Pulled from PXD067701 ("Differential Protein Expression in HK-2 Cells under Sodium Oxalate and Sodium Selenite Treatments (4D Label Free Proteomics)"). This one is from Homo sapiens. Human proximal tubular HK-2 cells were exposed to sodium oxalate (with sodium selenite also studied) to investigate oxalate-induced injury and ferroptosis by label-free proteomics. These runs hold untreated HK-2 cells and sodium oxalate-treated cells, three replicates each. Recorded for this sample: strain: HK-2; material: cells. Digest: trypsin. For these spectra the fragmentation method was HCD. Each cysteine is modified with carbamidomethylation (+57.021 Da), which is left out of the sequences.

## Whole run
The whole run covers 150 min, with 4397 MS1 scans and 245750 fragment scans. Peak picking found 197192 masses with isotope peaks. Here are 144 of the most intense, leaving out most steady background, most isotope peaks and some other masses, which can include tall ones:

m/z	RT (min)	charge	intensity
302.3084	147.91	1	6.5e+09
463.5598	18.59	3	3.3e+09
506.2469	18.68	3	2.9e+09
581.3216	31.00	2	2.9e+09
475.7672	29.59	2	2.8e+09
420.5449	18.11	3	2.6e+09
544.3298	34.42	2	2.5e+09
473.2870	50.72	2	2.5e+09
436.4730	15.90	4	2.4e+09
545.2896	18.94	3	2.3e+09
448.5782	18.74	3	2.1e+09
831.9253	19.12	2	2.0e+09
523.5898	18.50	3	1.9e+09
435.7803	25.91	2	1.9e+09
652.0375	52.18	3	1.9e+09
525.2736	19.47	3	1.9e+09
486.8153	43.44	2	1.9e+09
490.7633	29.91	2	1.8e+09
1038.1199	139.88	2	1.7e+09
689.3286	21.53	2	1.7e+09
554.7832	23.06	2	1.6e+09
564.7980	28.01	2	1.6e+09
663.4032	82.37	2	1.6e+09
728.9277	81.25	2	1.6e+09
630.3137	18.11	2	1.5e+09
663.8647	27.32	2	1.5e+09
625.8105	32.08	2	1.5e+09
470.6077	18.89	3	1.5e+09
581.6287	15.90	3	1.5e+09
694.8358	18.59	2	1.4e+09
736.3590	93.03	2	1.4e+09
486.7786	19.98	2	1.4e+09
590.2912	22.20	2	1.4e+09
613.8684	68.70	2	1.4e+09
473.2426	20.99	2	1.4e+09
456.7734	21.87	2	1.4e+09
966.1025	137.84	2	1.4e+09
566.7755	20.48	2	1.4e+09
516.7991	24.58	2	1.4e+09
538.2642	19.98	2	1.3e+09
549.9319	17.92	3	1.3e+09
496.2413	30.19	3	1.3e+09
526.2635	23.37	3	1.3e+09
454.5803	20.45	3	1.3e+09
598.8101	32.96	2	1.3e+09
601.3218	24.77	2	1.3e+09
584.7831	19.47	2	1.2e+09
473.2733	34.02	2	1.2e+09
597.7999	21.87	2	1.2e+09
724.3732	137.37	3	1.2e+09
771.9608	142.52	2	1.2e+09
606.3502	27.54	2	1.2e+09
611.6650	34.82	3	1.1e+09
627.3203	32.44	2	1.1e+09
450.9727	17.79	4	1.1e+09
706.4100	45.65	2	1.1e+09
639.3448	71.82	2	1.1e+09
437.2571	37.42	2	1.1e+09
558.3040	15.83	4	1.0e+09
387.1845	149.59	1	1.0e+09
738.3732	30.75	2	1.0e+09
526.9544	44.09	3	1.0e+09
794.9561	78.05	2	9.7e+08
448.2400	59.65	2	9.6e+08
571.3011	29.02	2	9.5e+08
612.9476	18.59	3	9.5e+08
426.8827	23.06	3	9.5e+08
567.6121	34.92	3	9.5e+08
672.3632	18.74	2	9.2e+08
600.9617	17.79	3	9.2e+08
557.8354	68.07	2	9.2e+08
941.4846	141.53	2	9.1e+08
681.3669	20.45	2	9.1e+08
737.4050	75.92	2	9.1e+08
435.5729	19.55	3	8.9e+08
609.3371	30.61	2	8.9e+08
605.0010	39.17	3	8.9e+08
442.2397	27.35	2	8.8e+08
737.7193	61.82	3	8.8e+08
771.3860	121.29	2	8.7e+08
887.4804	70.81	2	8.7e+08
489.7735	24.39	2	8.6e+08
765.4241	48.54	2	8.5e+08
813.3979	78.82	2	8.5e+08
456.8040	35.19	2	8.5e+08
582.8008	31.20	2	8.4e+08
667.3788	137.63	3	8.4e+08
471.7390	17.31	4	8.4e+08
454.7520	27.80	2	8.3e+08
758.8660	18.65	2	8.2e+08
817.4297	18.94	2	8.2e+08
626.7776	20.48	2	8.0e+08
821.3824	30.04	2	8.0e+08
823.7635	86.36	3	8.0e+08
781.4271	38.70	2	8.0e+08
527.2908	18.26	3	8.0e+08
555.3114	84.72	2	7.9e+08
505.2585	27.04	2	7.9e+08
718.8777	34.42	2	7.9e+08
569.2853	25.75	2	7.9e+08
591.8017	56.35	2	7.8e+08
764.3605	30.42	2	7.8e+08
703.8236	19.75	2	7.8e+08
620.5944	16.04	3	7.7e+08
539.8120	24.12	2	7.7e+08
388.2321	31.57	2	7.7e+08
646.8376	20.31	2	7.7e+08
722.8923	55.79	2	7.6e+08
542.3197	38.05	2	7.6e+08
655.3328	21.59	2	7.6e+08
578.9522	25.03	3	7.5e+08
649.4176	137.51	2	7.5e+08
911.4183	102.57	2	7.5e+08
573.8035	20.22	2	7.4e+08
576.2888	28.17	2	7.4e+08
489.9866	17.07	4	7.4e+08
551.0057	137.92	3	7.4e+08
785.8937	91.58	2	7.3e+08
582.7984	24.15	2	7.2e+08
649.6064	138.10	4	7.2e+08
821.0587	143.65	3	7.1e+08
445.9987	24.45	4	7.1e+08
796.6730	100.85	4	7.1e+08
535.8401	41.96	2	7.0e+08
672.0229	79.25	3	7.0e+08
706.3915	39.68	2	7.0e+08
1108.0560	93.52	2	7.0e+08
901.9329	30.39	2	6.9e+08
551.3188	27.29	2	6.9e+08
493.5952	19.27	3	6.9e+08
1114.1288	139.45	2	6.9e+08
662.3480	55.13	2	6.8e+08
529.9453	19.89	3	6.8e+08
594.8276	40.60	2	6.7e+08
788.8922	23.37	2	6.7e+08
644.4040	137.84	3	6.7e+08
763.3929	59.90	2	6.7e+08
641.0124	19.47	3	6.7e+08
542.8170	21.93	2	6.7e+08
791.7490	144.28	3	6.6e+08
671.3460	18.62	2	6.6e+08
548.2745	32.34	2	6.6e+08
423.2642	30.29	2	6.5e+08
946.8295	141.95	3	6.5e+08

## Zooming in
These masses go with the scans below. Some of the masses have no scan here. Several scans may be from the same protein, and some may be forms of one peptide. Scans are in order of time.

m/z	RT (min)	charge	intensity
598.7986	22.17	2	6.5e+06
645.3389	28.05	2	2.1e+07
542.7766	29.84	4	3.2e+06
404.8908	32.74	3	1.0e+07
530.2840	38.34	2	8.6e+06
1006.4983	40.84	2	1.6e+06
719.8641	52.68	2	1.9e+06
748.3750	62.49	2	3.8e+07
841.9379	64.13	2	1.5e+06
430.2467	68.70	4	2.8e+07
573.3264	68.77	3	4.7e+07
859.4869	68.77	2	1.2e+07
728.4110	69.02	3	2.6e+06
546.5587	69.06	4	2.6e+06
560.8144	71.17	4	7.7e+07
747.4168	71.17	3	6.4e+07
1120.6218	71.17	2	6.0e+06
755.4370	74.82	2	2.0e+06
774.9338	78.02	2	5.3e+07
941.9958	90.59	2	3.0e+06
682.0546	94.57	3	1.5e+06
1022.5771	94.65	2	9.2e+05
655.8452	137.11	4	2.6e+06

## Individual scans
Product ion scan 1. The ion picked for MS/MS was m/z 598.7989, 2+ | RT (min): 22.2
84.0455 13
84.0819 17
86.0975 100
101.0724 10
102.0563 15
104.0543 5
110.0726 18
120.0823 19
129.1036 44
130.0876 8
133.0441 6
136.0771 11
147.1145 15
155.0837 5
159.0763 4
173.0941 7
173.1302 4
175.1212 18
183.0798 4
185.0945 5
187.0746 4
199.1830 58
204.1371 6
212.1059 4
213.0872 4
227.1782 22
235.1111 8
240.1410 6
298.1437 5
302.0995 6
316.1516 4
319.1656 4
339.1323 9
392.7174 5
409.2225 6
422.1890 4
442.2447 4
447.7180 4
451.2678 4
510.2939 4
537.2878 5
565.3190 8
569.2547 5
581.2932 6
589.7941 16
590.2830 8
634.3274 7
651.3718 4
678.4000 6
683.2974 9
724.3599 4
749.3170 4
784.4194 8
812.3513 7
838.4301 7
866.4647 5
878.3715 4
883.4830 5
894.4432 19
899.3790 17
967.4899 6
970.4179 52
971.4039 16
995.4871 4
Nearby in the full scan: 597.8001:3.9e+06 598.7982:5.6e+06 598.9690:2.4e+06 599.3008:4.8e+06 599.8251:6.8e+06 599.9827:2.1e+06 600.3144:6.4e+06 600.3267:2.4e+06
Best hit: LIASENFCSR
How sure: confident
Protein: Serine hydroxymethyltransferase, mitochondrial (SHMT2, P34897)
Assignments: 84.0455 -> immonium E-H2O, 86.0975 -> immonium L/I, 102.0563 -> immonium E, 120.0823 -> immonium F, 133.0441 -> immonium C(cam), 175.1212 -> y1+, 199.1830 -> a2+, 227.1782 -> b2+, 422.1890 -> y3+, 569.2547 -> y4+, 589.7941 -> parent-H2O++, 590.2830 -> parent-NH3++, 683.2974 -> y5+, 812.3513 -> y6+, 899.3790 -> y7+, 970.4179 -> y8+

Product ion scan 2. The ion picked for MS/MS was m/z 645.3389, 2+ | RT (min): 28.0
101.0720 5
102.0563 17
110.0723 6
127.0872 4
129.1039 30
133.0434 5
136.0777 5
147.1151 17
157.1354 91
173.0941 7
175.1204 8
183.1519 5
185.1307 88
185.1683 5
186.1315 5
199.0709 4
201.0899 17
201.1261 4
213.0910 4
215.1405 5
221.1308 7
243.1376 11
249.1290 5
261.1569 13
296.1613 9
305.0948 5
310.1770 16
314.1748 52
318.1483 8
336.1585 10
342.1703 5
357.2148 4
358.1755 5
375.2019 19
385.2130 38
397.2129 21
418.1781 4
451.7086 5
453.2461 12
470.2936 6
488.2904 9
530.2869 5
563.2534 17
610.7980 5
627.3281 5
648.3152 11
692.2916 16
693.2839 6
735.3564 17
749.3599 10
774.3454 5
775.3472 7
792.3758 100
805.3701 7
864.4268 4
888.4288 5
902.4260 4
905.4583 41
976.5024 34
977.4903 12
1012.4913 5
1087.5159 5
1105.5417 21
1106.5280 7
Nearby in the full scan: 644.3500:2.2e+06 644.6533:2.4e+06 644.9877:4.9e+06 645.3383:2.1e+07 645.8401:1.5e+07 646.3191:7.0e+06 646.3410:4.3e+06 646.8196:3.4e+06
Best hit: ALEALGSCLNNK
How sure: confident
Protein: Serine hydroxymethyltransferase, mitochondrial (SHMT2, P34897)
Assignments: 102.0563 -> immonium E, 129.1039 -> y1-H2O+, 133.0434 -> immonium C(cam), 147.1151 -> y1+, 157.1354 -> a2+, 173.0941 -> internal EA-CO, 185.1307 -> b2+, 201.0899 -> internal EA, 215.1405 -> internal LE-CO, 243.1376 -> internal LE, 261.1569 -> y2+, 296.1613 -> b3-H2O+, 305.0948 -> internal GSC, 314.1748 -> b3+, 357.2148 -> a4+, 358.1755 -> y3-NH3+, 375.2019 -> y3+, 385.2130 -> b4+, 418.1781 -> internal LGSC, 488.2904 -> y4+, 648.3152 -> y5+, 735.3564 -> y6+, 775.3472 -> y7-NH3+, 792.3758 -> y7+, 888.4288 -> y8-NH3+, 905.4583 -> y8+, 976.5024 -> y9+, 1012.4913 -> b10-NH3+, 1087.5159 -> y10-H2O+, 1105.5417 -> y10+

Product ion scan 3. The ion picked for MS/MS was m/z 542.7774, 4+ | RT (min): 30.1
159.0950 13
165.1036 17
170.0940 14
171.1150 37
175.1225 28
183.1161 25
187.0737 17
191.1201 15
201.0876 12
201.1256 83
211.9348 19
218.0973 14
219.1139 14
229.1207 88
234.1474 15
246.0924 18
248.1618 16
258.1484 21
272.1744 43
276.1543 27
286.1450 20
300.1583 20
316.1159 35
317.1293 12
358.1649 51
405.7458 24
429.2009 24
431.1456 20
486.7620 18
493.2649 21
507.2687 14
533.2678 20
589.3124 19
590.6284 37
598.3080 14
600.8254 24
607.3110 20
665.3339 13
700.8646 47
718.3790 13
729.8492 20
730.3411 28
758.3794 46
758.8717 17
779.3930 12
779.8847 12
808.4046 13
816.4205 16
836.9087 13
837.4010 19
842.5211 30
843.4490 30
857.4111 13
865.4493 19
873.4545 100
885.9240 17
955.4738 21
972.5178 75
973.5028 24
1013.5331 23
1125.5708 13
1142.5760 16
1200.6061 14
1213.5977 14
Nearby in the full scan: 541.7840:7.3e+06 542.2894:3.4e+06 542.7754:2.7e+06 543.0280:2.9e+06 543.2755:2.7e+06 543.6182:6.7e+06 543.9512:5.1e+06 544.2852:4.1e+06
Best hit: GLDLPDGGHLTHGYMSDVKR
How sure: likely
Protein: Serine hydroxymethyltransferase, mitochondrial (SHMT2, P34897), if the peptide is right
Assignments: 171.1150 -> b2+, 175.1225 -> y1+, 258.1484 -> a3+, 286.1450 -> b3+, 300.1583 -> y7+++, 590.6284 -> y16+++, 598.3080 -> b12-H2O++, 607.3110 -> b12++, 665.3339 -> b19+++, 779.3930 -> y14++, 836.9087 -> y15++, 955.4738 -> y8+, 1213.5977 -> b12+

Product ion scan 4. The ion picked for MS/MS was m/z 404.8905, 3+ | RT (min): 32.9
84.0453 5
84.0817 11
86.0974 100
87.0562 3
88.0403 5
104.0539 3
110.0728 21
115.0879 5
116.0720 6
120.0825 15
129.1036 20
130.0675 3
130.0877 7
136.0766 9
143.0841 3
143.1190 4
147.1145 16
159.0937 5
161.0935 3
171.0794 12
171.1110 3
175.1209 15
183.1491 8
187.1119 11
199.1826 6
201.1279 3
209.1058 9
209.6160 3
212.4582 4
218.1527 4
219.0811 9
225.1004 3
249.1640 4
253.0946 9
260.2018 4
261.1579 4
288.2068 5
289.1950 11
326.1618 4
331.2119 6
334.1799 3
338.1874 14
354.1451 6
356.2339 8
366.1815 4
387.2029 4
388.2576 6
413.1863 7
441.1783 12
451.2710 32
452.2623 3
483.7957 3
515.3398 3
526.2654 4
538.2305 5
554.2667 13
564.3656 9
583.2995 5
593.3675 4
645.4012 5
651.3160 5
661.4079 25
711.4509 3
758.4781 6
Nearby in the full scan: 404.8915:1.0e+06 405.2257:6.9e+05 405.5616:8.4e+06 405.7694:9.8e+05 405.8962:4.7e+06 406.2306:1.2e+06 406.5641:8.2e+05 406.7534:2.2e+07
Best hit: DMAHISGLVAAK
How sure: probable
Protein: Serine hydroxymethyltransferase, mitochondrial (SHMT2, P34897)
Assignments: 84.0817 -> immonium K-NH3, 86.0974 -> immonium L/I, 88.0403 -> a1+, 104.0539 -> immonium M, 110.0728 -> immonium H, 129.1036 -> y1-H2O+, 130.0877 -> y1-NH3+, 147.1145 -> y1+, 201.1279 -> y2-NH3+, 218.1527 -> y2+, 219.0811 -> a2+, 338.1874 -> internal HIS, 388.2576 -> y4+, 483.7957 -> y10++, 645.4012 -> y7+

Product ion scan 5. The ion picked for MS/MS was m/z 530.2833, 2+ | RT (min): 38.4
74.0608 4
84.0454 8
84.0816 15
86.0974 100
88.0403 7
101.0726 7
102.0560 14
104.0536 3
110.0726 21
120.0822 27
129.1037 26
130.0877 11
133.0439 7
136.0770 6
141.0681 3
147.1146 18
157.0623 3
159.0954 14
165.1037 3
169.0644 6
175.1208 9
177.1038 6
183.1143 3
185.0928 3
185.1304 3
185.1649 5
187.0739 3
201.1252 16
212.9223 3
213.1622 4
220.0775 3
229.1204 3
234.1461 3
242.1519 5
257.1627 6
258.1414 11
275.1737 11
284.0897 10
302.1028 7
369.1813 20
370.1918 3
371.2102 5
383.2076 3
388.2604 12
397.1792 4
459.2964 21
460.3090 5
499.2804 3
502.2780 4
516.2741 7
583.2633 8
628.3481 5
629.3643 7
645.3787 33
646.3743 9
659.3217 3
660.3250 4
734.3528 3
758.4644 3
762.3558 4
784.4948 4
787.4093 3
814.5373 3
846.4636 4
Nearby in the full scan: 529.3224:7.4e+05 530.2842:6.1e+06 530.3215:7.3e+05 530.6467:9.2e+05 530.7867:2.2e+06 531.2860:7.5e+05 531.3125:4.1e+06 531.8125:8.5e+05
Best hit: EGDIWALQK
How sure: confident
Protein: Large ribosomal subunit protein mL49 (MRPL49, Q13405)
Assignments: 84.0454 -> immonium E-H2O, 84.0816 -> immonium K-NH3, 86.0974 -> immonium L/I, 88.0403 -> immonium D, 101.0726 -> immonium Q, 102.0560 -> a1+, 129.1037 -> y1-H2O+, 130.0877 -> y1-NH3+, 147.1146 -> y1+, 159.0954 -> immonium W, 169.0644 -> b2-H2O+, 185.1304 -> internal AL, 187.0739 -> b2+, 201.1252 -> internal DI-CO, 229.1204 -> internal DI, 242.1519 -> internal LQ, 257.1627 -> y2-H2O+, 275.1737 -> y2+, 284.0897 -> b3-H2O+, 302.1028 -> b3+, 371.2102 -> internal IWA, 388.2604 -> y3+, 397.1792 -> b4-H2O+, 459.2964 -> y4+, 583.2633 -> b5-H2O+, 628.3481 -> y5-NH3+, 645.3787 -> y5+, 758.4644 -> y6+

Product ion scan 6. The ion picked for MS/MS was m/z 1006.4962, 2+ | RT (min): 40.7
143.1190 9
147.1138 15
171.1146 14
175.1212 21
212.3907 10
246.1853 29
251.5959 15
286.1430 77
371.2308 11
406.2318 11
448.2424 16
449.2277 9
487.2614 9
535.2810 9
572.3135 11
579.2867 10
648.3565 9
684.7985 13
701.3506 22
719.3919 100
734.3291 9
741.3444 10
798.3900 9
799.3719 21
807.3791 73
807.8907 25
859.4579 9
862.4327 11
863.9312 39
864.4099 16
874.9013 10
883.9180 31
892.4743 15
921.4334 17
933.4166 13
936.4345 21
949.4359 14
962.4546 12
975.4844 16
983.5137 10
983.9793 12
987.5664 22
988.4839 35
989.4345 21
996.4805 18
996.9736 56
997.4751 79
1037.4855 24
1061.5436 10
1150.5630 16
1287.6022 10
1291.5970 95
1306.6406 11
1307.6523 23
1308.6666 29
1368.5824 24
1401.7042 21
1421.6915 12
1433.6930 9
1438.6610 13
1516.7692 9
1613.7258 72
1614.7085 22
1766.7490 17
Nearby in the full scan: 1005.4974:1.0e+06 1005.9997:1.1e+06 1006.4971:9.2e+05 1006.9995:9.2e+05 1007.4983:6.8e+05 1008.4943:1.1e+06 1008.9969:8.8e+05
Best hit: GLDLPDGGHLTHGYMSDVK
How sure: confident
Protein: Serine hydroxymethyltransferase, mitochondrial (SHMT2, P34897)
Assignments: 143.1190 -> a2+, 147.1138 -> y1+, 171.1146 -> b2+, 246.1853 -> y2+, 286.1430 -> b3+, 448.2424 -> y4+, 579.2867 -> y5+, 701.3506 -> y13++, 799.3719 -> y7+, 807.3791 -> y15++, 863.9312 -> y16++, 874.9013 -> b17-H2O++, 883.9180 -> b17++, 921.4334 -> y17++, 936.4345 -> y8+, 975.4844 -> b10+, 997.4751 -> parent-H2O++, 1037.4855 -> y9+, 1150.5630 -> y10+, 1287.6022 -> y11+, 1433.6930 -> b14+, 1613.7258 -> y15+

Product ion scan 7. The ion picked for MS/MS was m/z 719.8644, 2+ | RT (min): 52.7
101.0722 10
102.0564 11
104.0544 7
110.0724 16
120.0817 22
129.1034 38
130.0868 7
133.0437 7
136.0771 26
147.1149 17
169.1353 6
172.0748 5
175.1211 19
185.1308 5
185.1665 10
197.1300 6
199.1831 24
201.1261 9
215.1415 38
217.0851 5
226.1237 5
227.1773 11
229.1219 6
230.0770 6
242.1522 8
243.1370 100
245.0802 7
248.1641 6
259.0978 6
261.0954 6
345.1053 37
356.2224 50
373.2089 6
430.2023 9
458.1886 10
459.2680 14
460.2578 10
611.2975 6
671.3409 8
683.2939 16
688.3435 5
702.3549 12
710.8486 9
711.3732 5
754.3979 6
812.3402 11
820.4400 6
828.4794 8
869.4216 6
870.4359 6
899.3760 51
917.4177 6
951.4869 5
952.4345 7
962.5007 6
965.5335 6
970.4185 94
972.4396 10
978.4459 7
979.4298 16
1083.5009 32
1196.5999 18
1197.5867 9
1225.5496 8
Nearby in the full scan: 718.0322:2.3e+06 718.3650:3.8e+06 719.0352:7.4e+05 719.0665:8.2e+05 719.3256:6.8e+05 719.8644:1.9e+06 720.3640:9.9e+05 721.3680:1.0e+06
Against scan 1, the neutral mass is about 242.13 Da heavier. The peaks in common include that scan's y1+, y5+, y6+, y7+ and y8+.
Best hit: LELIASENFCSR
How sure: confident
Protein: Serine hydroxymethyltransferase, mitochondrial (SHMT2, P34897)
Assignments: 102.0564 -> immonium E, 120.0817 -> immonium F, 133.0437 -> immonium C(cam), 175.1211 -> y1+, 185.1308 -> internal IA, 199.1831 -> internal LI-CO, 215.1415 -> a2+, 217.0851 -> internal SE, 227.1773 -> internal LI, 243.1370 -> b2+, 356.2224 -> b3+, 683.2939 -> y5+, 710.8486 -> parent-H2O++, 812.3402 -> y6+, 899.3760 -> y7+, 970.4185 -> y8+, 1083.5009 -> y9+

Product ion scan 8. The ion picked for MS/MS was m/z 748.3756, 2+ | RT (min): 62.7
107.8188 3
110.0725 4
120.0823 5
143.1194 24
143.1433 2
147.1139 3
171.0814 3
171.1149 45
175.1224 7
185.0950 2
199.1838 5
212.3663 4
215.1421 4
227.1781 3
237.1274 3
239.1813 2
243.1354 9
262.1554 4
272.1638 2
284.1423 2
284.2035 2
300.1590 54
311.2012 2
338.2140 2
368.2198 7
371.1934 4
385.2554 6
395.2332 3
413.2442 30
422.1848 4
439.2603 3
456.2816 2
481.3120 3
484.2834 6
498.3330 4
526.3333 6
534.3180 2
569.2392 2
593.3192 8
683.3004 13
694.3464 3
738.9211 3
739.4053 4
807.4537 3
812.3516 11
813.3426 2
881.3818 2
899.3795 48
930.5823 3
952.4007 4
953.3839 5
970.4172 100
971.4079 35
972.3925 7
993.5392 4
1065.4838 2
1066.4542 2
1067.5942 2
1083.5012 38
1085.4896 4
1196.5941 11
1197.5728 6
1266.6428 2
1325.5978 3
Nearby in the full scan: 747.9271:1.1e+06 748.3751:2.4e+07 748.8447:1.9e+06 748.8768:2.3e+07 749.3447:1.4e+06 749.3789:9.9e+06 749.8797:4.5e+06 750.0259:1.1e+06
Compared with scan 7, this peptide measures about 57.02 Da heavier. Shared peaks include that scan's y1+, y5+, y6+, y7+, y8+ and y9+. Shifted by that mass: scan 7's b2+ to 300.1590 (b3+ here), b3+ to 413.2442 (b4+ here).
Best hit: GLELIASENFCSR
How sure: confident
Protein: Serine hydroxymethyltransferase, mitochondrial (SHMT2, P34897)
Assignments: 120.0823 -> immonium F, 143.1194 -> a2+, 171.1149 -> b2+, 175.1224 -> y1+, 199.1838 -> internal LI-CO, 215.1421 -> internal LE-CO, 227.1781 -> internal LI, 243.1354 -> internal LE, 262.1554 -> y2+, 272.1638 -> a3+, 300.1590 -> b3+, 395.2332 -> b4-H2O+, 413.2442 -> b4+, 422.1848 -> y3+, 498.3330 -> a5+, 526.3333 -> b5+, 683.3004 -> y5+, 812.3516 -> y6+, 881.3818 -> y7-H2O+, 899.3795 -> y7+, 952.4007 -> y8-H2O+, 953.3839 -> y8-NH3+, 970.4172 -> y8+, 1065.4838 -> y9-H2O+, 1066.4542 -> y9-NH3+, 1083.5012 -> y9+, 1196.5941 -> y10+, 1325.5978 -> y11+

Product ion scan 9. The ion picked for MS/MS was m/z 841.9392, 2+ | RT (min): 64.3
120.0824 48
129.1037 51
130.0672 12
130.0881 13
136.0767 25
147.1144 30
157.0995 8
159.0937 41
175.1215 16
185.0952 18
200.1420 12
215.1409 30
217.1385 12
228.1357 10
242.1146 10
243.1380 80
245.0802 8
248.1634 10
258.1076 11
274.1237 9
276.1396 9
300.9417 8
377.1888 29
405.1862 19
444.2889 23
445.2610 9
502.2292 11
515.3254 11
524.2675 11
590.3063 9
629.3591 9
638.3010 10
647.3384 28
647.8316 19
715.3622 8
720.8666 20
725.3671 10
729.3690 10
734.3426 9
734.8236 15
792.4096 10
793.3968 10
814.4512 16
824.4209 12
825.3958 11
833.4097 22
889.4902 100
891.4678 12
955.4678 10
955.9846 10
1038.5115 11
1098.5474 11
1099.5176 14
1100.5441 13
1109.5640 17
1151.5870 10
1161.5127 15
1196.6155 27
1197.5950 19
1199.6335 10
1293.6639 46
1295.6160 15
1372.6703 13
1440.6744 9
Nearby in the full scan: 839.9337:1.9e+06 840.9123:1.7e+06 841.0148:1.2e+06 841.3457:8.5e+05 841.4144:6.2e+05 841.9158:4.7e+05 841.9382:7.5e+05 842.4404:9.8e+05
Best hit: LEFPSGYPYNAPTVK
How sure: confident
Protein: Ubiquitin-conjugating enzyme E2 C (UBE2C, O00762)
Assignments: 120.0824 -> immonium F, 129.1037 -> y1-H2O+, 130.0881 -> y1-NH3+, 136.0767 -> immonium Y, 147.1144 -> y1+, 157.0995 -> internal PS-CO, 185.0952 -> internal PS, 215.1409 -> a2+, 242.1146 -> internal PSG, 243.1380 -> b2+, 444.2889 -> y4+, 515.3254 -> y5+, 590.3063 -> y11-NH3++, 629.3591 -> y6+, 647.3384 -> y12++, 720.8666 -> y13++, 833.4097 -> parent-NH3++, 889.4902 -> y8+, 1109.5640 -> y10+, 1196.6155 -> y11+, 1293.6639 -> y12+

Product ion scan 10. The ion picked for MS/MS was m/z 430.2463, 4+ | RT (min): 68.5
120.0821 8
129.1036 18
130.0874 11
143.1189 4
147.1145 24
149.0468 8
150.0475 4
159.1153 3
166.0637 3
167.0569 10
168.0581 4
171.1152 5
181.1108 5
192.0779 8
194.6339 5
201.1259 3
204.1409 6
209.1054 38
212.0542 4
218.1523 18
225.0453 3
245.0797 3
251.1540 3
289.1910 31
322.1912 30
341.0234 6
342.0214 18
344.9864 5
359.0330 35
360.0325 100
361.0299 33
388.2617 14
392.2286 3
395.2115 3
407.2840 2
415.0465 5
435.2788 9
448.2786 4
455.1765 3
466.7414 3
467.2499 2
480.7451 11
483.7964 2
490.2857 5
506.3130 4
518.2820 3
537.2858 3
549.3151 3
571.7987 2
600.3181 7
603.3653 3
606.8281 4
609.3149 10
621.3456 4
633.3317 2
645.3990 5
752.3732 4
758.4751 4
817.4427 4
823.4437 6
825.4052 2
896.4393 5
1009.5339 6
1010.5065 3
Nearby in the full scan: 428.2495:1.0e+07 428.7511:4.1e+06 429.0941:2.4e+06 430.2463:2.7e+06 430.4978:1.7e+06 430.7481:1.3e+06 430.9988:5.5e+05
Relative to scan 4, this peptide measures about 505.31 Da heavier. The peaks in common include scan 4's y1+, y2+, y4+, y7+ and y10++.
Best hit: AHLLADMAHISGLVAAK
How sure: confident
Protein: Serine hydroxymethyltransferase, mitochondrial (SHMT2, P34897)
Assignments: 129.1036 -> y1-H2O+, 130.0874 -> y1-NH3+, 143.1189 -> internal GL-CO, 147.1145 -> y1+, 171.1152 -> internal GL, 181.1108 -> a2+, 194.6339 -> y4++, 201.1259 -> y2-NH3+, 209.1054 -> b2+, 218.1523 -> y2+, 251.1540 -> internal HL, 289.1910 -> y3+, 322.1912 -> b3+, 388.2617 -> y4+, 407.2840 -> a4+, 435.2788 -> b4+, 448.2786 -> y9++, 455.1765 -> internal DMAH, 480.7451 -> b9++, 483.7964 -> y10++, 506.3130 -> b5+, 537.2858 -> b10++, 549.3151 -> y11++, 571.7987 -> b11-H2O++, 600.3181 -> b12-H2O++, 606.8281 -> y12++, 609.3149 -> b12++, 621.3456 -> b6+, 645.3990 -> y7+, 752.3732 -> b7+, 758.4751 -> y8+

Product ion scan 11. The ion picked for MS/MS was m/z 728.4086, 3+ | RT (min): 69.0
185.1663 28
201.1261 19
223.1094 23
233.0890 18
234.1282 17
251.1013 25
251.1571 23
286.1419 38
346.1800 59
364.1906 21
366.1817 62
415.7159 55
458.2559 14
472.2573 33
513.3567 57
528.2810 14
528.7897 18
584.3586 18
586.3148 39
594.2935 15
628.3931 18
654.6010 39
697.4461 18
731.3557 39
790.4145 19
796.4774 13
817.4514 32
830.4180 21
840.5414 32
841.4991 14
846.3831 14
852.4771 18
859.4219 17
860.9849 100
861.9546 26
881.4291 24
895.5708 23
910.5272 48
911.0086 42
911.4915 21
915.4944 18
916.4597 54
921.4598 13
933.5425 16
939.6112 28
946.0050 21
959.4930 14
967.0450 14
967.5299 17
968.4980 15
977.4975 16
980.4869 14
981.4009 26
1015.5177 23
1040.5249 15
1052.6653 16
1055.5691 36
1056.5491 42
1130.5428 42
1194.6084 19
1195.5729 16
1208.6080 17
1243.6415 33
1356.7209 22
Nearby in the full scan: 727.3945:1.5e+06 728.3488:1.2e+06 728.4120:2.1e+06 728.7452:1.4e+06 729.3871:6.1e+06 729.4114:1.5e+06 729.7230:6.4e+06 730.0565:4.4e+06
Best hit: YSLVSGGTDNHLVLVDLRPK
How sure: probable
Protein: Serine hydroxymethyltransferase, mitochondrial (SHMT2, P34897)
Assignments: 223.1094 -> a2+, 233.0890 -> b2-H2O+, 251.1013 -> b2+, 346.1800 -> b3-H2O+, 364.1906 -> b3+, 513.3567 -> y4+, 628.3931 -> y5+, 817.4514 -> y15++, 840.5414 -> y7+, 852.4771 -> y16-NH3++, 860.9849 -> y16++, 910.5272 -> y17++, 939.6112 -> y8+, 967.0450 -> y18++, 1052.6653 -> y9+

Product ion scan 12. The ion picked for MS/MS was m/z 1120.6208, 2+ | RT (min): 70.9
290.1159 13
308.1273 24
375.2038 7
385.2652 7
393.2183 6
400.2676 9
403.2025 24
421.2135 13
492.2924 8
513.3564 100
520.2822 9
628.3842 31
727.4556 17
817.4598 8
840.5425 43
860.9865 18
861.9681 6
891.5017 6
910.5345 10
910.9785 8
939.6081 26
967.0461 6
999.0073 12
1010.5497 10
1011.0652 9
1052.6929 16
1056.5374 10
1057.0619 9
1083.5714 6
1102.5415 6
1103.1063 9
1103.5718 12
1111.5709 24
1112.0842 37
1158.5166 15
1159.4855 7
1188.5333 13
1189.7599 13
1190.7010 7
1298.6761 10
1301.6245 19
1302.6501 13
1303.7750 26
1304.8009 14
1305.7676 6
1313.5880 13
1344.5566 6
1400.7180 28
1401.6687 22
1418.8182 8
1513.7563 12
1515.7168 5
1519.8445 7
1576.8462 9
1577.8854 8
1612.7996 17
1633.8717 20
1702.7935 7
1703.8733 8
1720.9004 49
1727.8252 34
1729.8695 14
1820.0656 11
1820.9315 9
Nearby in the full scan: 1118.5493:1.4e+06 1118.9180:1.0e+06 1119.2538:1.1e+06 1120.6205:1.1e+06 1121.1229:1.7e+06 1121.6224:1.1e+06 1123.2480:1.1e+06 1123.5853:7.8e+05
Against scan 11, the neutral mass is about 57.02 Da heavier. Recurring here: that scan's y4+, y5+, y7+, y8+, y15++, y16++ and y18++. Shifted by that mass: scan 11's b2+ to 308.1273 (b3+ here), b3+ to 421.2135 (b4+ here).
Best hit: GYSLVSGGTDNHLVLVDLRPK
How sure: confident
Protein: Serine hydroxymethyltransferase, mitochondrial (SHMT2, P34897)
Assignments: 290.1159 -> b3-H2O+, 308.1273 -> b3+, 393.2183 -> a4+, 400.2676 -> y3+, 403.2025 -> b4-H2O+, 421.2135 -> b4+, 513.3564 -> y4+, 520.2822 -> b5+, 628.3842 -> y5+, 727.4556 -> y6+, 817.4598 -> y15++, 840.5425 -> y7+, 860.9865 -> y16++, 939.6081 -> y8+, 967.0461 -> y18++, 999.0073 -> b19++, 1010.5497 -> y19++, 1052.6929 -> y9+, 1083.5714 -> y20-NH3++, 1112.0842 -> parent-NH3++, 1188.5333 -> b12+, 1189.7599 -> y10+, 1301.6245 -> b13+, 1303.7750 -> y11+, 1400.7180 -> b14+, 1418.8182 -> y12+, 1513.7563 -> b15+, 1519.8445 -> y13+, 1633.8717 -> y15+, 1720.9004 -> y16+

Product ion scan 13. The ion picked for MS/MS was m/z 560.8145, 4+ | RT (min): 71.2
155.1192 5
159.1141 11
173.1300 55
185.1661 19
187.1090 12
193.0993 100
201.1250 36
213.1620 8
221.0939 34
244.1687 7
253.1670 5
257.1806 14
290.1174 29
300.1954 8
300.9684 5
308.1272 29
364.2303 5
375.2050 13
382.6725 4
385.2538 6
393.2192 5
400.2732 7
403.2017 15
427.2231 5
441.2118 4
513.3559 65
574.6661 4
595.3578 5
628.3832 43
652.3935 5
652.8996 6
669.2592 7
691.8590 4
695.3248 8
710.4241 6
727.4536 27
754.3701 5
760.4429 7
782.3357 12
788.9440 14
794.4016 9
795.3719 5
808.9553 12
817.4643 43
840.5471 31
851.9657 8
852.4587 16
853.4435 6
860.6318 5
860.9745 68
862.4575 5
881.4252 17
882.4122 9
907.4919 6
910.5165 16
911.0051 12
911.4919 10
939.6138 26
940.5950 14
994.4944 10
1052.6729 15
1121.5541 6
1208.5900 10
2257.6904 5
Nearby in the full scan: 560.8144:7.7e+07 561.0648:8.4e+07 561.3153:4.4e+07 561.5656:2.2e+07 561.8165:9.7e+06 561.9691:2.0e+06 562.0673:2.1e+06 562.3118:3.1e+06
The same neutral mass as scan 12, at another charge and at about the same time. Shared peaks include that scan's y3+, y4+, y5+, y6+, y7+, y8+, y15++ and y16++.
Best hit: GYSLVSGGTDNHLVLVDLRPK
How sure: confident
Protein: Serine hydroxymethyltransferase, mitochondrial (SHMT2, P34897)
Assignments: 159.1141 -> internal VS-CO, 173.1300 -> internal SL-CO, 185.1661 -> internal LV-CO, 187.1090 -> internal VS, 193.0993 -> a2+, 201.1250 -> internal SL, 213.1620 -> internal LV, 221.0939 -> b2+, 244.1687 -> y2+, 257.1806 -> y4++, 290.1174 -> b3-H2O+, 300.1954 -> internal SLV, 308.1272 -> b3+, 364.2303 -> y6++, 400.2732 -> y3+, 403.2017 -> b4-H2O+, 513.3559 -> y4+, 628.3832 -> y5+, 652.3935 -> y11++, 652.8996 -> y11++ 13C, 710.4241 -> y6-NH3+, 727.4536 -> y6+, 760.4429 -> y13++, 788.9440 -> y14++, 808.9553 -> y15-NH3++, 817.4643 -> y15++, 840.5471 -> y7+, 851.9657 -> y16-H2O++, 852.4587 -> y16-NH3++, 860.9745 -> y16++, 910.5165 -> y17++, 939.6138 -> y8+

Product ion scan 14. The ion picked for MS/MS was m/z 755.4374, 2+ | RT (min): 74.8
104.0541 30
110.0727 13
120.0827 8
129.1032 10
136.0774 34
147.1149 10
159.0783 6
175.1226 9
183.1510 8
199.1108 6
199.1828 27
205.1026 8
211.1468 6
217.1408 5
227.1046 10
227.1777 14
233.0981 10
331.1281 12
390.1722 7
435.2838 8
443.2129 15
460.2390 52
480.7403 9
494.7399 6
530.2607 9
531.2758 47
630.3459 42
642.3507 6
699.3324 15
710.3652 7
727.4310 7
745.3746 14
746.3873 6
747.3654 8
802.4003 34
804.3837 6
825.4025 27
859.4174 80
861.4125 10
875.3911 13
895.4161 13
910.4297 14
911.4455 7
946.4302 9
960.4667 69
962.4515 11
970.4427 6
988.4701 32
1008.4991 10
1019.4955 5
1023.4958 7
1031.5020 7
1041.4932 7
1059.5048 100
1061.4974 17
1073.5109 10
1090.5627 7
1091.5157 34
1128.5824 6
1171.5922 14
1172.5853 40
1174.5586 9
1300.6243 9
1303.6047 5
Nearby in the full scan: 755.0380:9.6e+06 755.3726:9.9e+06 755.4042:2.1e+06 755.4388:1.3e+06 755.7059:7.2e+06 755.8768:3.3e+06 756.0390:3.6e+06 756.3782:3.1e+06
Best hit: unassigned

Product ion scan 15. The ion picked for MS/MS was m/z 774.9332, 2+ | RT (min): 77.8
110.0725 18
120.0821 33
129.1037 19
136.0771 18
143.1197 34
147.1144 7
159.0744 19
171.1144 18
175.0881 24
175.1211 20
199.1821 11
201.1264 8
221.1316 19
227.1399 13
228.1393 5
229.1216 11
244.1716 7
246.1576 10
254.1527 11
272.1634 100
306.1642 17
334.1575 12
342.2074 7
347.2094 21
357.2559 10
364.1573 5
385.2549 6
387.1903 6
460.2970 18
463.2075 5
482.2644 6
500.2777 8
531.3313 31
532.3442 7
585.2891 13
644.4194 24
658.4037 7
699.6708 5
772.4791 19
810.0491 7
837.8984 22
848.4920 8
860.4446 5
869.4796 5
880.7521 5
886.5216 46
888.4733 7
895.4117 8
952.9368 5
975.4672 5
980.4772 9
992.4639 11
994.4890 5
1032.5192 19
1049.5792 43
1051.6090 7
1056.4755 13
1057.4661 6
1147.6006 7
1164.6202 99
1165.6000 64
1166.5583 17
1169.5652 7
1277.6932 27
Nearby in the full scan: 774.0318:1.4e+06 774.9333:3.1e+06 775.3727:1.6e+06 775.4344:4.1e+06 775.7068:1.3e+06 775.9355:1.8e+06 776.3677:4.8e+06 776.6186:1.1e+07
Best hit: TGLIDYNQLALTAR
How sure: confident
Protein: Serine hydroxymethyltransferase, mitochondrial (SHMT2, P34897)
Assignments: 136.0771 -> immonium Y, 143.1197 -> internal GL-CO, 159.0744 -> b2+, 171.1144 -> internal GL, 175.1211 -> y1+, 201.1264 -> internal ID-CO, 229.1216 -> internal ID, 244.1716 -> a3+, 246.1576 -> y2+, 254.1527 -> b3-H2O+, 272.1634 -> b3+, 342.2074 -> internal LID, 347.2094 -> y3+, 357.2559 -> a4+, 385.2549 -> b4+, 460.2970 -> y4+, 482.2644 -> b5-H2O+, 500.2777 -> b5+, 531.3313 -> y5+, 644.4194 -> y6+, 772.4791 -> y7+, 869.4796 -> y8-NH3+, 886.5216 -> y8+, 1049.5792 -> y9+, 1147.6006 -> y10-NH3+, 1164.6202 -> y10+, 1277.6932 -> y11+

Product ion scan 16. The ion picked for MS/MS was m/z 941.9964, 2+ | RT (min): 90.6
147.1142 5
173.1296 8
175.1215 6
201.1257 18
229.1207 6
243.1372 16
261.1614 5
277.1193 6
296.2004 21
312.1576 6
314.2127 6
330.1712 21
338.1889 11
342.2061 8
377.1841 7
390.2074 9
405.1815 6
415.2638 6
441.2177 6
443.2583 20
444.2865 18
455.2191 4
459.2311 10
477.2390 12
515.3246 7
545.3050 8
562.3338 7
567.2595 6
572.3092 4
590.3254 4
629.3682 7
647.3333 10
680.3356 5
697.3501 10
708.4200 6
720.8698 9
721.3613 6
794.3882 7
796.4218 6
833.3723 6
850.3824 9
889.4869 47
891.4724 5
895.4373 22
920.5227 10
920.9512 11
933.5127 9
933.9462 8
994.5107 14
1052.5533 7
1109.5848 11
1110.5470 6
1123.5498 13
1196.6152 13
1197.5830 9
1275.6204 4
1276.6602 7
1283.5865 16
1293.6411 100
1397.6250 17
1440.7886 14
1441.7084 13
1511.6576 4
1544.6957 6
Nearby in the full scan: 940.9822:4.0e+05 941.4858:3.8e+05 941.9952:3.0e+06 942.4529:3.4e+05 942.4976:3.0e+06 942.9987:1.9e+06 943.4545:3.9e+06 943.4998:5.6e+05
Relative to scan 9, this peptide measures about 200.11 Da heavier. The peaks in common include scan 9's y4+, y5+, y6+, y8+, y10+, y11+, y12++ and y13++. Shifted by that mass: that scan's b2+ to 443.2583 (b4+ here).
Best hit: LSLEFPSGYPYNAPTVK
How sure: confident
Protein: Ubiquitin-conjugating enzyme E2 C (UBE2C, O00762)
Assignments: 147.1142 -> y1+, 173.1296 -> a2+, 201.1257 -> b2+, 243.1372 -> internal LE, 277.1193 -> internal EF, 296.2004 -> b3-H2O+, 312.1576 -> internal SLE-H2O, 314.2127 -> b3+, 330.1712 -> internal SLE, 390.2074 -> internal LEF, 405.1815 -> internal PSGY, 443.2583 -> b4+, 444.2865 -> y4+, 477.2390 -> internal SLEF, 515.3246 -> y5+, 562.3338 -> a5+, 572.3092 -> b5-H2O+, 590.3254 -> b5+, 629.3682 -> y6+, 647.3333 -> y12++, 720.8698 -> y13++, 889.4869 -> y8+, 1052.5533 -> y9+, 1109.5848 -> y10+, 1196.6152 -> y11+

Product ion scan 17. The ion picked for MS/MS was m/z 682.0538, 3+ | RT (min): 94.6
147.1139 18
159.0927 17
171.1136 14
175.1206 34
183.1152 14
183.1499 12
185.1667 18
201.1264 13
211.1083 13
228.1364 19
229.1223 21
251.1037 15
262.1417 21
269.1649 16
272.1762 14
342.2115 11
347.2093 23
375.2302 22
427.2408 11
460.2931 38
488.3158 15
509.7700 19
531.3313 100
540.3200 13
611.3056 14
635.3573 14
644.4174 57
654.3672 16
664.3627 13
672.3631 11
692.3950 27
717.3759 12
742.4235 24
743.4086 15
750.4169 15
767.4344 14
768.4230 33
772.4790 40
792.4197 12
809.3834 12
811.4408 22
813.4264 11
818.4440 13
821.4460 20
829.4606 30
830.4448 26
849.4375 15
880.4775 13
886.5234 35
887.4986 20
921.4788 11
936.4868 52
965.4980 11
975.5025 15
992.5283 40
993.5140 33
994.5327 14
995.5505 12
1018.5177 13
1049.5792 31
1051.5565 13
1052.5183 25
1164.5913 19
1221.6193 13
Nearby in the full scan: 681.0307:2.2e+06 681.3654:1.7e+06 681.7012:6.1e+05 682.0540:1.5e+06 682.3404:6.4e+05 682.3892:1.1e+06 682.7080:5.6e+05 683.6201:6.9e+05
Against scan 15, the neutral mass is about 495.29 Da heavier. The peaks in common include that scan's y1+, y3+, y4+, y5+, y6+, y7+, y8+ and y9+. Moved by the same mass: scan 15's b2+ to 654.3672 (b6+ here), b3+ to 767.4344 (b7+ here), b5+ to 995.5505 (b9+ here).
Best hit: LNPK[Carbamyl]TGLIDYNQLALTAR
How sure: probable
Protein: Serine hydroxymethyltransferase, mitochondrial (SHMT2, P34897)
Assignments: 175.1206 -> y1+, 211.1083 -> b2-NH3+, 228.1364 -> b2+, 347.2093 -> y3+, 375.2302 -> b7-H2O++, 460.2931 -> y4+, 531.3313 -> y5+, 540.3200 -> internal PK[Carbamyl]TGL, 644.4174 -> y6+, 654.3672 -> b6+, 750.4169 -> b7-NH3+, 767.4344 -> b7+, 772.4790 -> y7+, 886.5234 -> y8+, 995.5505 -> b9+, 1049.5792 -> y9+, 1164.5913 -> y10+

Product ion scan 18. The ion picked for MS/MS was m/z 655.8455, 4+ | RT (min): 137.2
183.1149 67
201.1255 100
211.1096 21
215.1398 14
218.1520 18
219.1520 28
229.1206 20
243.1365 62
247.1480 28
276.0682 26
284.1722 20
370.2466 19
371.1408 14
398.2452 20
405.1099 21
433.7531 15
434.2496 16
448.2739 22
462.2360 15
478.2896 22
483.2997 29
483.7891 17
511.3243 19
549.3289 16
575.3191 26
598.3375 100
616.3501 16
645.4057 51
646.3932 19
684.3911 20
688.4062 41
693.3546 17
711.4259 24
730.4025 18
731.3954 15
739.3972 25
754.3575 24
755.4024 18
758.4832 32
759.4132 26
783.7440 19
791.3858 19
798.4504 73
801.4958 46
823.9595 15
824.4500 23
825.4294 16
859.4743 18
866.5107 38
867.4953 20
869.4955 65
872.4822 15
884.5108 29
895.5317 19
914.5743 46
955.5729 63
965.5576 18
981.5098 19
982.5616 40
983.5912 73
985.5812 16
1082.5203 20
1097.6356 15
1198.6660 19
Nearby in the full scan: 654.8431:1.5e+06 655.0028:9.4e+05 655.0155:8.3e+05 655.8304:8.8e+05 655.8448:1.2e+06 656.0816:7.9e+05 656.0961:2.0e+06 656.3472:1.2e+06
Best hit: EVCDEVK[Carbamyl]AHLLADMAHISGLVAAK
How sure: possible
Protein: Serine hydroxymethyltransferase, mitochondrial (SHMT2, P34897), if the peptide is right
Assignments: 201.1255 -> a2+, 211.1096 -> b2-H2O+, 218.1520 -> y2+, 229.1206 -> b2+, 370.2466 -> y4-H2O+, 371.1408 -> b3-H2O+, 448.2739 -> y9++, 483.7891 -> y10++, 645.4057 -> y7+, 758.4832 -> y8+, 823.9595 -> y16++, 825.4294 -> b23+++, 859.4743 -> y17++, 895.5317 -> y9+, 1097.6356 -> y11+

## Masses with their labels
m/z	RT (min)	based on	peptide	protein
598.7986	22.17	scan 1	LIASENFCSR	SHMT2
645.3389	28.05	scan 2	ALEALGSCLNNK	SHMT2
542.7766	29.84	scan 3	GLDLPDGGHLTHGYMSDVKR (uncertain)	SHMT2, if the peptide is right
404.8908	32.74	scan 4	DMAHISGLVAAK	SHMT2
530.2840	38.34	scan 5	EGDIWALQK	MRPL49
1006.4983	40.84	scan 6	GLDLPDGGHLTHGYMSDVK	SHMT2
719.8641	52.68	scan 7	LELIASENFCSR	SHMT2
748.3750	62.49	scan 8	GLELIASENFCSR	SHMT2
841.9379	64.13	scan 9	LEFPSGYPYNAPTVK	UBE2C
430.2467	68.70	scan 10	AHLLADMAHISGLVAAK	SHMT2
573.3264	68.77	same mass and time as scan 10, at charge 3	AHLLADMAHISGLVAAK	SHMT2
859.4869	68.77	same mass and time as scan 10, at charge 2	AHLLADMAHISGLVAAK	SHMT2
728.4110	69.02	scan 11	YSLVSGGTDNHLVLVDLRPK	SHMT2
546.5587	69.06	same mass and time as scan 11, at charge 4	YSLVSGGTDNHLVLVDLRPK	SHMT2
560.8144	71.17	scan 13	GYSLVSGGTDNHLVLVDLRPK	SHMT2
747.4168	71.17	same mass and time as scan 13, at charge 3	GYSLVSGGTDNHLVLVDLRPK	SHMT2
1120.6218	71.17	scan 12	GYSLVSGGTDNHLVLVDLRPK	SHMT2
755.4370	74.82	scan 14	unknown	-
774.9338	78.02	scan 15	TGLIDYNQLALTAR	SHMT2
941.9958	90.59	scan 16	LSLEFPSGYPYNAPTVK	UBE2C
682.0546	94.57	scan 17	LNPK[Carbamyl]TGLIDYNQLALTAR	SHMT2
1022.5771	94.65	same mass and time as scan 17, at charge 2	LNPK[Carbamyl]TGLIDYNQLALTAR	SHMT2
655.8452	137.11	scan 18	EVCDEVK[Carbamyl]AHLLADMAHISGLVAAK (only a guess)	SHMT2, if the peptide is right

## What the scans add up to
- Scans 1, 2, 4, 6, 7, 8, 10, 11, 12, 13, 15 and 17: 11 peptides of Serine hydroxymethyltransferase, mitochondrial (SHMT2, P34897). These scans cover residues 70-82, 84-95, 163-181, 197-214, 246-262 and 369-389 of its 504 residues. Scans 3 and 18 may belong here too.
- Scans 9 and 16: 2 peptides of Ubiquitin-conjugating enzyme E2 C (UBE2C, O00762). These scans cover residues 81-97 of its 179 residues.